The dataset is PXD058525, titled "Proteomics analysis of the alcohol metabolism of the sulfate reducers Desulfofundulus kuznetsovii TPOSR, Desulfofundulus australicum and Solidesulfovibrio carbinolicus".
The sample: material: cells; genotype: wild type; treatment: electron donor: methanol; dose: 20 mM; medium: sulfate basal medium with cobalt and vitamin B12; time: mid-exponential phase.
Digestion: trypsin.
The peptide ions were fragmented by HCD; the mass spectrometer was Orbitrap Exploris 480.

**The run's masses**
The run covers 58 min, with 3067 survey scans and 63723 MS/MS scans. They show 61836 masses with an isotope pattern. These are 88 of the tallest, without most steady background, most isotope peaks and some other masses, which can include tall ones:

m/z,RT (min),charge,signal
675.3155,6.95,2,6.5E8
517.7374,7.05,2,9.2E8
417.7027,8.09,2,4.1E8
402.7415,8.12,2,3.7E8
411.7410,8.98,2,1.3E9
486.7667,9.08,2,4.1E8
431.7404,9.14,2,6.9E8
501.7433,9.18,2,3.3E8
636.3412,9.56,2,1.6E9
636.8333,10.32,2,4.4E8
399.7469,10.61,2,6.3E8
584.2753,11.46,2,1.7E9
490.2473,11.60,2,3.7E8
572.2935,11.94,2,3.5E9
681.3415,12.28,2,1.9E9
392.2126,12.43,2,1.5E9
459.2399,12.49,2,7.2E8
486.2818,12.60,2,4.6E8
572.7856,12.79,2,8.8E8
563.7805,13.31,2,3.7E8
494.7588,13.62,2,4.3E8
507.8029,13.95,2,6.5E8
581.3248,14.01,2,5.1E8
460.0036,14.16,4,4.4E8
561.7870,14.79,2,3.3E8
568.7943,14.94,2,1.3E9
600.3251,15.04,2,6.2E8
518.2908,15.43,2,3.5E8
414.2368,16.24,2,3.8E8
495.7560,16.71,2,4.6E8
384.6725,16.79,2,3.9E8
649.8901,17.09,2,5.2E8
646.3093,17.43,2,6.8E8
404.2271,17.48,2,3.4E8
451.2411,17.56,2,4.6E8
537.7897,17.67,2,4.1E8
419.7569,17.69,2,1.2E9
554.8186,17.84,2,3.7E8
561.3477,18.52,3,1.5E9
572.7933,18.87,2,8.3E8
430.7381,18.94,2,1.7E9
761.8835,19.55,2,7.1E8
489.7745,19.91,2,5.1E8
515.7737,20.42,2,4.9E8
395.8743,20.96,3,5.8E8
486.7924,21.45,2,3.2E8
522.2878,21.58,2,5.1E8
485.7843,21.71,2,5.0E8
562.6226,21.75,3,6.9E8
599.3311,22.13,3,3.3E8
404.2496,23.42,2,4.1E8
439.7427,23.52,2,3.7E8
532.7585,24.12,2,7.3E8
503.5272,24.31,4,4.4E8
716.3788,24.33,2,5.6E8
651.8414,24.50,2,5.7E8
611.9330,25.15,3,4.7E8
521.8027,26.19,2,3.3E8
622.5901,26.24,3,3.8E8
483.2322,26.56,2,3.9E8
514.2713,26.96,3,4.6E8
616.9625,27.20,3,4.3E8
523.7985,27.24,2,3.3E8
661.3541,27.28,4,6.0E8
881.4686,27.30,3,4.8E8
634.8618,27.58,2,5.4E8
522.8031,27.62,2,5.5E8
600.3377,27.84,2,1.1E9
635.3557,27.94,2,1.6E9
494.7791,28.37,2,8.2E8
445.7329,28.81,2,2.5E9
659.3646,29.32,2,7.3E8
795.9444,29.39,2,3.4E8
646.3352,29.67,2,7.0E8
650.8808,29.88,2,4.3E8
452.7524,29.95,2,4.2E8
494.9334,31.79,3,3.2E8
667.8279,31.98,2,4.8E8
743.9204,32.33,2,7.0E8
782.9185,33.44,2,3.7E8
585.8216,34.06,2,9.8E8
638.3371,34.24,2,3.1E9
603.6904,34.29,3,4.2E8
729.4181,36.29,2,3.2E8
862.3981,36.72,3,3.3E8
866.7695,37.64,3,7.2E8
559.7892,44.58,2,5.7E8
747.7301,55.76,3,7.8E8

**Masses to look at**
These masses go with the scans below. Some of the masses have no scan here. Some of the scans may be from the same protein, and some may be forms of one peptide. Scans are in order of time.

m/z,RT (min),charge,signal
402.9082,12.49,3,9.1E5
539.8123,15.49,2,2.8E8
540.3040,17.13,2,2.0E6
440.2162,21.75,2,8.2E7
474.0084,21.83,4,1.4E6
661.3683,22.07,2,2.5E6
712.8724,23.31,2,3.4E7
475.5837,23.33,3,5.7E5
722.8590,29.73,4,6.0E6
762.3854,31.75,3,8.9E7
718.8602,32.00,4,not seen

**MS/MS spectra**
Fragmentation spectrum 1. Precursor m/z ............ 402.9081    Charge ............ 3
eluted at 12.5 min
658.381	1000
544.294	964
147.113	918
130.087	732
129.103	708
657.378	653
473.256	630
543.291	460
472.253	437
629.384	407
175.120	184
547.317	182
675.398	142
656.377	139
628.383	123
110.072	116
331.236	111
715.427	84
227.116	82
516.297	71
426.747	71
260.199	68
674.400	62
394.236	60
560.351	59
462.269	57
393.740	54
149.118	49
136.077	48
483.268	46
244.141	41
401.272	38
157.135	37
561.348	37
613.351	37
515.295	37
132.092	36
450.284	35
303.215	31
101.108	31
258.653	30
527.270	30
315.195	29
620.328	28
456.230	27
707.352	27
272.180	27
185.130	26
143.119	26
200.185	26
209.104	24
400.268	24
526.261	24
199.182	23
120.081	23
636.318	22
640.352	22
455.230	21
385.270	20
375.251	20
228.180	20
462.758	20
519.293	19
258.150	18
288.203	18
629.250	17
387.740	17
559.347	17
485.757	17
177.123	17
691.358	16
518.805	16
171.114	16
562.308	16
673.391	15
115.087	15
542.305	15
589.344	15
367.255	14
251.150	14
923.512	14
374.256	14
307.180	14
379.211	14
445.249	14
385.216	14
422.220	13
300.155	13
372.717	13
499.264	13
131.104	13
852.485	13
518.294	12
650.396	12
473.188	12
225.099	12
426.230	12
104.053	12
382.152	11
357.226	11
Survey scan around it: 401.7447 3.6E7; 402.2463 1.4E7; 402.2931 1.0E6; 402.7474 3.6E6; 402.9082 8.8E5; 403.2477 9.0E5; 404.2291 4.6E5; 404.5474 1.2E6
Sequence: IGIAHGLGNARK
Est. probability: 0.99
From: NADH:ubiquinone oxidoreductase (C3Y92_00840, A0A4V0YQC9, Solidesulfovibrio carbinolicus)
What each peak is: imm. K = 101.108, imm. H = 110.072, y1-H2O = 129.103, y1-NH3 = 130.087, a2 = 143.119, y1 = 147.113, b2 = 171.114, y2 = 303.215, y3-NH3 = 357.226, y3 = 374.256, int. GIAH = 379.211, y8++ = 426.747, y9++ = 462.269, y10++ = 518.805, y11++ = 547.317, y7 = 715.427, y8 = 852.485, y9 = 923.512
Probably mixed in: SRLDALK, charge 2, m/z 401.74; its peaks: b2 = 244.141, y2 = 260.199, y3 = 331.236, b4 = 472.253, b5 = 543.291, y5 = 559.347, b6 = 656.377

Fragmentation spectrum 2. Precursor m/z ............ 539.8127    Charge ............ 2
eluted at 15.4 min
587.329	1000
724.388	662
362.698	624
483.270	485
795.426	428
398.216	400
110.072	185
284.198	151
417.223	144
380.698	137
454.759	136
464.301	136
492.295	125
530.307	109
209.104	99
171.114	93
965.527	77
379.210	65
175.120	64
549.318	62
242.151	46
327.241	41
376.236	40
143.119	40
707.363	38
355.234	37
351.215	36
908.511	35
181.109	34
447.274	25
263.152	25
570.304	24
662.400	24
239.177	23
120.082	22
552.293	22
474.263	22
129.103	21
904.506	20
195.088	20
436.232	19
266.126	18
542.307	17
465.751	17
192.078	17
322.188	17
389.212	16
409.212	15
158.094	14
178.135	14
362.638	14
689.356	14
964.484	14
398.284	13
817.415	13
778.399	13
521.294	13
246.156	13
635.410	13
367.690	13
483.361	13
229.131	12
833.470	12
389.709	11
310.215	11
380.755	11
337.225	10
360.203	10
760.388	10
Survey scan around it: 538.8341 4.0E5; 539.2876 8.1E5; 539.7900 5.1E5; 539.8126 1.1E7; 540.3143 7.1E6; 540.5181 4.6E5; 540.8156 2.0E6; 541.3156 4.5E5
Compared with scan 1, this peptide measures about 128.09 Da lighter. Recurring here: that scan's b2. Moved by the same mass, divided by the ion's charge: scan 1's y2 to 175.120 (y1 here), y7 to 587.329 (y6 here), y8 to 724.388 (y7 here), y8++ to 362.698 (y7++ here), y9 to 795.426 (y8 here).
Sequence: IGIAHGLGNAR
Est. probability: 0.99
From: NADH:ubiquinone oxidoreductase (C3Y92_00840, A0A4V0YQC9, Solidesulfovibrio carbinolicus)
What each peak is: imm. H = 110.072, a2 = 143.119, y1-NH3 = 158.094, b2 = 171.114, y1 = 175.120, int. AH-CO = 181.109, int. HG = 195.088, int. AH = 209.104, y2-NH3 = 229.131, int. GIA = 242.151, y2 = 246.156, int. AHG = 266.126, b3 = 284.198, int. IAH = 322.188, a4 = 327.241, b4-H2O = 337.225, b4 = 355.234, y3 = 360.203, y7++ = 362.698, int. GIAH = 379.210, y8++ = 398.216, y4 = 417.223, y9++ = 454.759, a5 = 464.301, y10++ = 483.270, b5 = 492.295, y5 = 530.307, b6 = 549.318, y6-NH3 = 570.304, y6 = 587.329, b7 = 662.400, y7-NH3 = 707.363, y7 = 724.388, y8-NH3 = 778.399, y8 = 795.426, b9 = 833.470, b10 = 904.506, y9 = 908.511, y10 = 965.527

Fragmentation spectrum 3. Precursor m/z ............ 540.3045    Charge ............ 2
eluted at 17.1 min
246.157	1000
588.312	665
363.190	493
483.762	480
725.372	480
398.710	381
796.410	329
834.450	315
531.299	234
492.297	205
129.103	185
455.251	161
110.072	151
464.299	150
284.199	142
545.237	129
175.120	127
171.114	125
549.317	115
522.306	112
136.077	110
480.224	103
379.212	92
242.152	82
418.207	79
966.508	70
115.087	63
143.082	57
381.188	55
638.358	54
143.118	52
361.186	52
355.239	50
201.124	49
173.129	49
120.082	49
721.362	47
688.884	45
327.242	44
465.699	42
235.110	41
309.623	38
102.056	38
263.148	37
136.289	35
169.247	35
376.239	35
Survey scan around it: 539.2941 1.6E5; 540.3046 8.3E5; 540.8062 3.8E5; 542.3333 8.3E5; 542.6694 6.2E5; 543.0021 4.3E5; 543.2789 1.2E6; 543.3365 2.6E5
Against scan 2, the neutral mass is about 0.98 Da heavier. The peaks in common include scan 2's b2, b3, b4, b5, b6, y1 and y2. Moved by the same mass: scan 2's b9 to 834.450, y3 to 361.186, y4 to 418.207, y6 to 588.312, y7 to 725.372.
Sequence: IGIAHGLGN(+0.98)AR
Est. probability: 0.99
From: NADH:ubiquinone oxidoreductase (C3Y92_00840, A0A4V0YQC9, Solidesulfovibrio carbinolicus)
What each peak is: imm. H = 110.072, a2 = 143.118, b2 = 171.114, y1 = 175.120, int. GIA = 242.152, y2 = 246.157, b3 = 284.199, a4 = 327.242, b4 = 355.239, y3 = 361.186, y7++ = 363.190, int. GIAH = 379.212, y8++ = 398.710, y4 = 418.207, y9++ = 455.251, a5 = 464.299, y10++ = 483.762, b5 = 492.297, prec-H2O++ = 531.299, b6 = 549.317, y6 = 588.312, y7 = 725.372, y8 = 796.410, b9 = 834.450, y10 = 966.508

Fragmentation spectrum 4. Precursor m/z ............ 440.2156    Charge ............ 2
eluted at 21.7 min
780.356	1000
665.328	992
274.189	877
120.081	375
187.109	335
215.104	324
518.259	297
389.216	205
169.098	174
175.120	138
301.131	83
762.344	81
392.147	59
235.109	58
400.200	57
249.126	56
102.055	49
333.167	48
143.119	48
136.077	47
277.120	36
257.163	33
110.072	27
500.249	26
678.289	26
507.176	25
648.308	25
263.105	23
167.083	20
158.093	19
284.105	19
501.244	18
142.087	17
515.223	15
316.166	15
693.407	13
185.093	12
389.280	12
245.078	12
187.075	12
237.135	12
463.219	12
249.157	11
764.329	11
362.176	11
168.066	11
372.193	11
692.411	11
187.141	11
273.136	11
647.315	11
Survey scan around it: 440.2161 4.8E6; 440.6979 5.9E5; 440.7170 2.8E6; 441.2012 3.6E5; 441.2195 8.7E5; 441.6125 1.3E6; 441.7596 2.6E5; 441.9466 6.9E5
Sequence: VDFEDVR
Est. probability: 0.99
From: NADH:ubiquinone oxidoreductase (C3Y92_00840, A0A4V0YQC9, Solidesulfovibrio carbinolicus)
What each peak is: imm. E = 102.055, imm. F = 120.081, y1-NH3 = 158.093, y1 = 175.120, a2 = 187.109, b2 = 215.104, int. DF-CO = 235.109, int. ED = 245.078, int. FE-CO = 249.126, y2-NH3 = 257.163, int. DF = 263.105, y2 = 274.189, int. FE = 277.120, y5++ = 333.167, b3 = 362.176, y3-NH3 = 372.193, y3 = 389.216, int. DFE = 392.147, y4-H2O = 500.249, int. DFED = 507.176, y4 = 518.259, y5-H2O = 647.315, y5-NH3 = 648.308, y5 = 665.328, y6-H2O = 762.344, y6 = 780.356

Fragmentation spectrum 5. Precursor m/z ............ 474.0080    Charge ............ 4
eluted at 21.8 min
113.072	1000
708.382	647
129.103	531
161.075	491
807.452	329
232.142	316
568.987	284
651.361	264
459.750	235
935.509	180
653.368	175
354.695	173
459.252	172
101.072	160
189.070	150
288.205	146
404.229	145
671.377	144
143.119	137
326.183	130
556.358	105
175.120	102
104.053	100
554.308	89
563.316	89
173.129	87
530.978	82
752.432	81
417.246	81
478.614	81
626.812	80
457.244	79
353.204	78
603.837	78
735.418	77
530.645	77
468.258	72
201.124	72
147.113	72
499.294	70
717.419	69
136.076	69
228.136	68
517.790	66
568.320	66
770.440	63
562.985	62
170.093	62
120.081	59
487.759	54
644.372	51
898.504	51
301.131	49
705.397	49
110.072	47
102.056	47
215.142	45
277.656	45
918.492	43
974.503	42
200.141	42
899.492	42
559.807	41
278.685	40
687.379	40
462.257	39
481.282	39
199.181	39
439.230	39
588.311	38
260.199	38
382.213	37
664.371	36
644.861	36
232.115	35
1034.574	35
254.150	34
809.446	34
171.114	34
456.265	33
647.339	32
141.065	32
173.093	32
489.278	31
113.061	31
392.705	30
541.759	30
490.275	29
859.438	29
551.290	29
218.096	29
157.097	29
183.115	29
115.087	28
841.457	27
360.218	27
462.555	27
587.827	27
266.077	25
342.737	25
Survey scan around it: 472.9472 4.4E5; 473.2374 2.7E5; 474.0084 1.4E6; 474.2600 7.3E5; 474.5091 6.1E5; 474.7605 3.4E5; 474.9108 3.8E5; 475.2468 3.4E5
Sequence: GMDGVKVATVQVGPHELR
Est. probability: 0.99
From: NADH:ubiquinone oxidoreductase (C3Y92_00840, A0A4V0YQC9, Solidesulfovibrio carbinolicus)
What each peak is: imm. Q = 101.072, imm. E = 102.056, imm. M = 104.053, imm. H = 110.072, int. GV-CO = 129.103, int. VA-CO = 143.119, int. GV = 157.097, a2 = 161.075, int. VA = 171.114, int. AT = 173.093, int. TV-CO = 173.129, y1 = 175.120, int. TV-H2O = 183.115, b2 = 189.070, int. VQ-CO = 200.141, int. TV = 201.124, int. VQ = 228.136, int. VGP = 254.150, y4++ = 277.656, y2 = 288.205, y5++ = 326.183, y6++ = 354.695, y7++ = 404.229, y3 = 417.246, y8-H2O++ = 459.252, y8-NH3++ = 459.750, y8++ = 468.258, y13+++ = 478.614, y9++ = 517.790, y15+++ = 530.645, y15+++ iso1 = 530.978, y4 = 554.308, y10-NH3++ = 559.807, y10++ = 568.320, y16+++ = 568.987, y11++ = 603.837, y12-H2O++ = 644.372, y12-NH3++ = 644.861, y5 = 651.361, y12++ = 653.368, y6 = 708.382, y13++ = 717.419, y7 = 807.452, b9 = 859.438, y17++ = 918.492, y8 = 935.509, y9 = 1034.574

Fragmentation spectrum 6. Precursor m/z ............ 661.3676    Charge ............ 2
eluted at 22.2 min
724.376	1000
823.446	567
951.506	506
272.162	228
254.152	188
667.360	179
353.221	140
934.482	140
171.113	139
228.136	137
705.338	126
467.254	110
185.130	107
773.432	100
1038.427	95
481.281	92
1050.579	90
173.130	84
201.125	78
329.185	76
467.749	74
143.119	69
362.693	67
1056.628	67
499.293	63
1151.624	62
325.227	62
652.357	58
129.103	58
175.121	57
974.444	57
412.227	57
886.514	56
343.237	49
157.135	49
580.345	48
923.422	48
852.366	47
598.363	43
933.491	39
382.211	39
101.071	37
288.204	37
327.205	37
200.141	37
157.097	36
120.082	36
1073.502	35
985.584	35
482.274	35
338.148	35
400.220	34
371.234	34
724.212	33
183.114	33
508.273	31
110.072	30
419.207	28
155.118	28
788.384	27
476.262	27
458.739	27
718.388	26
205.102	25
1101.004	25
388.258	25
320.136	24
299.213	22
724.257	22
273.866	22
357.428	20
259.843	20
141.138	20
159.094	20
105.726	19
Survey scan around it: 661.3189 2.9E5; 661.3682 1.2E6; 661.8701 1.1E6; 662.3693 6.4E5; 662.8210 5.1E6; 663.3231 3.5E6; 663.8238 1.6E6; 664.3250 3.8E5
Sequence: VATVQVGPH(+15.99)ELR
Est. probability: 0.55
Runners-up: VATVQVGP(+15.99)HELR 0.20
The doubt is over which residue is modified.
From: NADH:ubiquinone oxidoreductase (C3Y92_00840, A0A4V0YQC9, Solidesulfovibrio carbinolicus), if the peptide is right
What each peak is (first sequence): imm. Q = 101.071, imm. H = 110.072, int. VG-CO = 129.103, a2 = 143.119, int. VG = 157.097, b2 = 171.113, int. TV-CO = 173.130, y1 = 175.121, int. TV-H2O = 183.114, int. VQ-CO = 200.141, int. TV = 201.125, int. VQ = 228.136, b3-H2O = 254.152, b3 = 272.162, y2 = 288.204, int. VQV = 327.205, int. TVQ = 329.185, a4 = 343.237, b4-H2O = 353.221, y6++ = 362.693, b4 = 371.234, int. QVGP = 382.211, y3-NH3 = 400.220, y7++ = 412.227, y8-H2O++ = 467.254, y8-NH3++ = 467.749, y8++ = 476.262, b5-H2O = 481.281, b5 = 499.293, b6-H2O = 580.345, b6 = 598.363, prec-H2O++ = 652.357, y5 = 667.360, y6 = 724.376, y7 = 823.446, y8-H2O = 933.491, y8-NH3 = 934.482, y8 = 951.506, y9 = 1050.579, y10 = 1151.624

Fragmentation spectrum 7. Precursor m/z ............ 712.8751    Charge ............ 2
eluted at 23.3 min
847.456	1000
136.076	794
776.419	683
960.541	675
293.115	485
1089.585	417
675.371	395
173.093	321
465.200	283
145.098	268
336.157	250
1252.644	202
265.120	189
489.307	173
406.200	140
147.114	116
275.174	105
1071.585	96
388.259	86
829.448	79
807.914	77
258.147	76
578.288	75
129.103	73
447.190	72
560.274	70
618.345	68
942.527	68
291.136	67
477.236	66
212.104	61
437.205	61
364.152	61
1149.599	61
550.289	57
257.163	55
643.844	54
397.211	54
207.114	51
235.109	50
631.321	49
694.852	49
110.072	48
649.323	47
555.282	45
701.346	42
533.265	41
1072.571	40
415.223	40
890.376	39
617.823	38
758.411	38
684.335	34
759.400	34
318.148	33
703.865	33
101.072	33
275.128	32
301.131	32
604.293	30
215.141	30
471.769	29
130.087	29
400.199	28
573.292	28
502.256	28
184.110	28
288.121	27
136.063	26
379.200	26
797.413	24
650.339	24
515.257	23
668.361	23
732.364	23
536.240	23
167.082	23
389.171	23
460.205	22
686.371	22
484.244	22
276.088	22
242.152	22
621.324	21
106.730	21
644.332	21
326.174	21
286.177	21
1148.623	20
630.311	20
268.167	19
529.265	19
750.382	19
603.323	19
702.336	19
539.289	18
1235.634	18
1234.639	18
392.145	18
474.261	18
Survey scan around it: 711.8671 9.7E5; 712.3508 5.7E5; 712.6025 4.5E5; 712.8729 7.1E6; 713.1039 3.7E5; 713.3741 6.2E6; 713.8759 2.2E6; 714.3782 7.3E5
Sequence: TAYELATGETLQK
Est. probability: 0.99
From: NADH:ubiquinone oxidoreductase (C3Y92_00840, A0A4V0YQC9, Solidesulfovibrio carbinolicus)
What each peak is: imm. Q = 101.072, y1-H2O = 129.103, y1-NH3 = 130.087, imm. Y = 136.076, a2 = 145.098, y1 = 147.114, b2 = 173.093, int. AY-CO = 207.114, int. TL = 215.141, int. AY = 235.109, int. LQ = 242.152, y2-H2O = 257.163, y2-NH3 = 258.147, int. YE-CO = 265.120, int. LAT-H2O = 268.167, y2 = 275.174, int. LAT = 286.177, int. TGE = 288.121, int. YE = 293.115, b3-H2O = 318.148, b3 = 336.157, int. AYE = 364.152, y3 = 388.259, int. TGET = 389.171, int. YEL = 406.200, y8-H2O++ = 415.223, a4 = 437.205, b4-H2O = 447.190, b4 = 465.200, y9-H2O++ = 471.769, int. AYEL = 477.236, y4 = 489.307, a5 = 550.289, b5-H2O = 560.274, b5 = 578.288, y11-H2O++ = 617.823, y5 = 618.345, a6 = 621.324, b6 = 649.323, y6 = 675.371, prec-H2O++ = 703.865, b7-H2O = 732.364, y7-H2O = 758.411, y7 = 776.419, y8-H2O = 829.448, y8 = 847.456, y9-H2O = 942.527, y9 = 960.541, y10 = 1089.585, y11-H2O = 1234.639, y11-NH3 = 1235.634, y11 = 1252.644

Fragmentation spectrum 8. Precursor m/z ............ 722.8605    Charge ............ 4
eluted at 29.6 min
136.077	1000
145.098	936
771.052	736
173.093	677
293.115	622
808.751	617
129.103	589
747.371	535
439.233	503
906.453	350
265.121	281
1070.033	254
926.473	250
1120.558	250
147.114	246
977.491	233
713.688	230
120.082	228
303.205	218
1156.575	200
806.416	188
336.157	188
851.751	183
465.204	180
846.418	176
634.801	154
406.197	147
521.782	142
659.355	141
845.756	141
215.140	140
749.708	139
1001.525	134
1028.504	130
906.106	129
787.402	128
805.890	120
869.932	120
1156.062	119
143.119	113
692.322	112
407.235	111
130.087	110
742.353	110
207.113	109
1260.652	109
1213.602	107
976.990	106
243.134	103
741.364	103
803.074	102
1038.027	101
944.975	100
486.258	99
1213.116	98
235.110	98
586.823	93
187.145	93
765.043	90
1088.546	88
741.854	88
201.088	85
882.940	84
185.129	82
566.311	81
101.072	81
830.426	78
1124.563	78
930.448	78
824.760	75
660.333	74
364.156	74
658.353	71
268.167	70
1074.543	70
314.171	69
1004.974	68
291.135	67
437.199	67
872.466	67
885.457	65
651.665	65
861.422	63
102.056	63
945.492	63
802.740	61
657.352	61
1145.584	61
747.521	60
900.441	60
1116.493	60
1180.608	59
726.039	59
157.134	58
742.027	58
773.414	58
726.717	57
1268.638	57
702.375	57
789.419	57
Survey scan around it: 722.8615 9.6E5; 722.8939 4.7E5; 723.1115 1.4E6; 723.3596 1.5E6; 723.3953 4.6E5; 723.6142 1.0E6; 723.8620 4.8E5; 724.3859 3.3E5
Relative to scan 7, the neutral mass is about 1463.68 Da heavier. Recurring here: scan 7's b2, b3, b4 and y1.
Sequence: TAYELATGETLQKVDFEDVRGM(+15.99)DGVK
Est. probability: 0.99
From: NADH:ubiquinone oxidoreductase (C3Y92_00840, A0A4V0YQC9, Solidesulfovibrio carbinolicus)
What each peak is: imm. Q = 101.072, imm. E = 102.056, imm. F = 120.082, y1-H2O = 129.103, y1-NH3 = 130.087, imm. Y = 136.077, a2 = 145.098, y1 = 147.114, int. LA-CO = 157.134, b2 = 173.093, int. LA = 185.129, int. TL-CO = 187.145, int. AY-CO = 207.113, int. TL = 215.140, int. AY = 235.110, int. EL = 243.134, int. YE-CO = 265.121, int. YE = 293.115, y3 = 303.205, int. ELA = 314.171, b3 = 336.157, int. YEL = 406.197, y8-CH4SO++ = 407.235, y8++ = 439.233, b4 = 465.204, y11++ = 634.801, y17+++ = 651.665, y12++ = 692.322, y19+++ = 713.688, y13++ = 741.854, y13++ iso1 = 742.353, y20+++ = 747.371, y21+++ = 771.052, y14++ = 805.890, y22+++ = 808.751, y23+++ = 851.751, y15-NH3++ = 861.422, y15++ = 869.932, y24+++ = 906.106, y16++ = 926.473, y17++ = 976.990, y17++ iso1 = 977.491, y19-CH4SO++ = 1038.027, y19++ = 1070.033, y20-CH4SO++ = 1088.546, y20++ = 1120.558, y21++ = 1156.062, y23-NH3++ = 1268.638

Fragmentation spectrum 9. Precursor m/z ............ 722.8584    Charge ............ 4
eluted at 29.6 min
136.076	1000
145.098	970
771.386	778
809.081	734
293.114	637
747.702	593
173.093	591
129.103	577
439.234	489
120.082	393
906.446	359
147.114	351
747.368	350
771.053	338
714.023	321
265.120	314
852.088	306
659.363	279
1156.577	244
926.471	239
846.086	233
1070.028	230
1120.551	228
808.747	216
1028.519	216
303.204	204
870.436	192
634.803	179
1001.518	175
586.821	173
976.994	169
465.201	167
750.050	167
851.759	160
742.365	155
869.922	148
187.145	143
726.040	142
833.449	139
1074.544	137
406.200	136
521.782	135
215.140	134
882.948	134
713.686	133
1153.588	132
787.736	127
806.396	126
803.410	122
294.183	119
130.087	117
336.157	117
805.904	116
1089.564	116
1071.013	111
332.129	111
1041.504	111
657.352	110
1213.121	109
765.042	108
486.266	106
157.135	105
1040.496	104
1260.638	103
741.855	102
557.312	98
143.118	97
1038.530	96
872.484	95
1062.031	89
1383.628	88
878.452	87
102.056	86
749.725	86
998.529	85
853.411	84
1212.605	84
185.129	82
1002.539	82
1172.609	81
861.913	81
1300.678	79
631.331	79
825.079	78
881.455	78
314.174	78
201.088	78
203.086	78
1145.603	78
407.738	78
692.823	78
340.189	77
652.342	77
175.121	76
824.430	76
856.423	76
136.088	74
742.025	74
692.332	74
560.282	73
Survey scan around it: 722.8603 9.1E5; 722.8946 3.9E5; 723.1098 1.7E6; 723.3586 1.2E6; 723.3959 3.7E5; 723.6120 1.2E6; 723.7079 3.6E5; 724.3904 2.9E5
The same precursor as scan 8 and at about the same time. Recurring here: scan 8's y17++, y19++, y19+++, y20++, y20+++, y21+++, y22+++ and y23+++.
Sequence: TAYELATGETLQKVDFEDVRGM(+15.99)DGVK
Est. probability: 0.99
From: NADH:ubiquinone oxidoreductase (C3Y92_00840, A0A4V0YQC9, Solidesulfovibrio carbinolicus)
What each peak is: imm. E = 102.056, imm. F = 120.082, y1-H2O = 129.103, y1-NH3 = 130.087, imm. Y = 136.076, a2 = 145.098, y1 = 147.114, b2 = 173.093, y3 = 303.204, int. ELA = 314.174, b3 = 336.157, int. YEL = 406.200, y8++ = 439.234, b4 = 465.201, y11++ = 634.803, y19+++ = 713.686, y19+++ iso1 = 714.023, y13++ = 741.855, y20+++ = 747.368, y20+++ iso1 = 747.702, y21+++ = 771.053, y21+++ iso1 = 771.386, y14++ = 805.904, y22+++ = 808.747, y23+++ = 851.759, y23+++ iso1 = 852.088, y15++ = 869.922, y16++ = 926.471, y17++ = 976.994, y19++ = 1070.028, y20++ = 1120.551, y22++ = 1212.605, y12 = 1383.628

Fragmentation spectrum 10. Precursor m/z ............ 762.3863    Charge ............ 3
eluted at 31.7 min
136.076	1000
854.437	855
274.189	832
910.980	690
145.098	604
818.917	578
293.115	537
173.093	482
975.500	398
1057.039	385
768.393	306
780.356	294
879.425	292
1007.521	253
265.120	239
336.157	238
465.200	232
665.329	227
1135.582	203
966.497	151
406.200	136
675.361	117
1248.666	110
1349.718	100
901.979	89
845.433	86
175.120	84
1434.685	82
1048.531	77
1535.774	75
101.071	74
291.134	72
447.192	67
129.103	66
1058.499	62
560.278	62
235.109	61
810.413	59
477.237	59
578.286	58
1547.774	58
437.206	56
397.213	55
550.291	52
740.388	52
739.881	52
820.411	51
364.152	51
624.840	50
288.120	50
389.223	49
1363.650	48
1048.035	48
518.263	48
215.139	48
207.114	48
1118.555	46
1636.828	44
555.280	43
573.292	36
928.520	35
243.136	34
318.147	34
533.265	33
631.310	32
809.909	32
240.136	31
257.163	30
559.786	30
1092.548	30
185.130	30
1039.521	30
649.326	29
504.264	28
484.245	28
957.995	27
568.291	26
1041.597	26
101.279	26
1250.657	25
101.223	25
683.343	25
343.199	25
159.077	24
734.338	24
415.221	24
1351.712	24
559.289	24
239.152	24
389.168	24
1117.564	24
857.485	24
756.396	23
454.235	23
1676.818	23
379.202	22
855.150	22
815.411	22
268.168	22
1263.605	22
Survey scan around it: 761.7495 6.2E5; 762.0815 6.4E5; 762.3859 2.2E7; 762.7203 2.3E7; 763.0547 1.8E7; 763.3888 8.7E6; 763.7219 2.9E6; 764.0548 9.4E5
Against scan 7, the neutral mass is about 860.40 Da heavier. The peaks in common include scan 7's b2, b3, b4, b5 and b6. Moved by the same mass: that scan's y1 to 1007.521 (y8 here), y2 to 1135.582 (y9 here), y3 to 1248.666 (y10 here), y4 to 1349.718 (y11 here), y6 to 1535.774 (y13 here).
Sequence: TAYELATGETLQKVDFEDVR
Est. probability: 0.99
From: NADH:ubiquinone oxidoreductase (C3Y92_00840, A0A4V0YQC9, Solidesulfovibrio carbinolicus)
What each peak is: imm. Q = 101.071, imm. Y = 136.076, a2 = 145.098, int. TG = 159.077, b2 = 173.093, y1 = 175.120, int. LA = 185.130, int. AY-CO = 207.114, int. TL = 215.139, int. AY = 235.109, int. EL = 243.136, y2-NH3 = 257.163, int. YE-CO = 265.120, y2 = 274.189, int. TGE = 288.120, int. YE = 293.115, b3-H2O = 318.147, b3 = 336.157, int. TLQ = 343.199, int. AYE = 364.152, int. TGET = 389.168, int. YEL = 406.200, int. ELAT = 415.221, a4 = 437.206, b4-H2O = 447.192, b4 = 465.200, int. AYEL = 477.237, y8++ = 504.264, y4 = 518.263, a5 = 550.291, y9-H2O++ = 559.289, y9-NH3++ = 559.786, b5-H2O = 560.278, y9++ = 568.291, b5 = 578.286, y10++ = 624.840, b6-H2O = 631.310, b6 = 649.326, y5 = 665.329, y11++ = 675.361, y12++ = 739.881, y12++ iso1 = 740.388, y13++ = 768.393, y6 = 780.356, y14-H2O++ = 809.909, y14-H2O++ iso1 = 810.413, y14++ = 818.917, y15-H2O++ = 845.433, y15++ = 854.437, y7 = 879.425, y16-H2O++ = 901.979, y16++ = 910.980, y17-H2O++ = 966.497, y17++ = 975.500, y8 = 1007.521, y18-H2O++ = 1048.035, y18-H2O++ iso1 = 1048.531, y18++ = 1057.039, y19++ = 1092.548, y9-H2O = 1117.564, y9-NH3 = 1118.555, y9 = 1135.582, y10 = 1248.666, y11 = 1349.718, y13 = 1535.774, y14 = 1636.828

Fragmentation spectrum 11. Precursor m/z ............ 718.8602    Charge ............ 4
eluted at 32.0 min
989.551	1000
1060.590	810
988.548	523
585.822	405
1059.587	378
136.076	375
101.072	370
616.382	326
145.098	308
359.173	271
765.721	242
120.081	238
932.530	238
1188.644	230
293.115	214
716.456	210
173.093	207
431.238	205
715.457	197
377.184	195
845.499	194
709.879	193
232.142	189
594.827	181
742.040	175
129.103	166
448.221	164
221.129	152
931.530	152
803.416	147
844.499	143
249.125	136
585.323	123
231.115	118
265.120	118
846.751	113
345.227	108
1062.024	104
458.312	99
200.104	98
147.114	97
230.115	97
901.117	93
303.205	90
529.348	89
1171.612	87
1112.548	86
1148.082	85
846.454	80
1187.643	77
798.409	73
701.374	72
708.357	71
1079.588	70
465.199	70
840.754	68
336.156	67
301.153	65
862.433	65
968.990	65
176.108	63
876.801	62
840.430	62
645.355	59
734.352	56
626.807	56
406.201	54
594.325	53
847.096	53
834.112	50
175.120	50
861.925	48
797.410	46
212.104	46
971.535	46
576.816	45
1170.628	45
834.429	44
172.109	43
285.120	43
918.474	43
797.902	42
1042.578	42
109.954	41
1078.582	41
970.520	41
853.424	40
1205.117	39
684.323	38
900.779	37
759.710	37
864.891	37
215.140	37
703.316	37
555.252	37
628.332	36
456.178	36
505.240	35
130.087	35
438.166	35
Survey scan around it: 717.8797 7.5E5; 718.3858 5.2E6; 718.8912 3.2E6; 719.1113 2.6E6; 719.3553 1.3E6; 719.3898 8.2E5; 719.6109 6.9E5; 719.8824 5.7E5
Compared with scan 9, the neutral mass is about 15.99 Da lighter. Shared peaks include that scan's b2, b3, b4, y1 and y3. Moved by the same mass, divided by the ion's charge: that scan's y8++ to 431.238, y11++ to 626.807, y14++ to 797.902, y15++ to 861.925, y16++ to 918.474.
Sequence: TAYELATGETLQKVDFEDVRGMDGVK
Est. probability: 0.99
From: NADH:ubiquinone oxidoreductase (C3Y92_00840, A0A4V0YQC9, Solidesulfovibrio carbinolicus)
What each peak is: imm. Q = 101.072, imm. F = 120.081, y1-H2O = 129.103, y1-NH3 = 130.087, imm. Y = 136.076, a2 = 145.098, y1 = 147.114, b2 = 173.093, int. ATG-H2O = 212.104, int. ATG = 230.115, y3 = 303.205, b3 = 336.156, int. YEL = 406.201, y8++ = 431.238, b4 = 465.199, y11++ = 626.807, y12++ = 684.323, y19+++ = 708.357, y20+++ = 742.040, y21+++ = 765.721, y14++ = 797.902, y14++ iso1 = 798.409, y22+++ = 803.416, y15-NH3++ = 853.424, y15++ = 861.925, y15++ iso1 = 862.433, y24+++ = 900.779, y24+++ iso1 = 901.117, y16++ = 918.474, y17++ = 968.990, y19++ = 1062.024, y20++ = 1112.548, y21++ = 1148.082

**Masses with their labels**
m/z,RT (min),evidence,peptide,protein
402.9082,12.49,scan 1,IGIAHGLGNARK,NADH:ubiquinone oxidoreductase (A0A4V0YQC9)
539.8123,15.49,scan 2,IGIAHGLGNAR,NADH:ubiquinone oxidoreductase (A0A4V0YQC9)
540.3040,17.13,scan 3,IGIAHGLGN(+0.98)AR,NADH:ubiquinone oxidoreductase (A0A4V0YQC9)
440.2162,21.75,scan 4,VDFEDVR,NADH:ubiquinone oxidoreductase (A0A4V0YQC9)
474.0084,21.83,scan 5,GMDGVKVATVQVGPHELR,NADH:ubiquinone oxidoreductase (A0A4V0YQC9)
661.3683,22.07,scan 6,VATVQVGPH(+15.99)ELR (uncertain),"NADH:ubiquinone oxidoreductase (A0A4V0YQC9), if the peptide is right"
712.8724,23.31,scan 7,TAYELATGETLQK,NADH:ubiquinone oxidoreductase (A0A4V0YQC9)
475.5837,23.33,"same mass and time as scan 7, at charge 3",TAYELATGETLQK,NADH:ubiquinone oxidoreductase (A0A4V0YQC9)
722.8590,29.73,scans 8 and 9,TAYELATGETLQKVDFEDVRGM(+15.99)DGVK,NADH:ubiquinone oxidoreductase (A0A4V0YQC9)
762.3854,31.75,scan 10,TAYELATGETLQKVDFEDVR,NADH:ubiquinone oxidoreductase (A0A4V0YQC9)
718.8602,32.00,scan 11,TAYELATGETLQKVDFEDVRGMDGVK,NADH:ubiquinone oxidoreductase (A0A4V0YQC9)

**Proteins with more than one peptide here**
- Scans 1, 2, 3, 4, 5, 7, 8, 9, 10 and 11: 7 peptides of NADH:ubiquinone oxidoreductase (C3Y92_00840, A0A4V0YQC9, Solidesulfovibrio carbinolicus). These scans cover residues 442-491 of its 585 residues. Scan 6 may belong here too.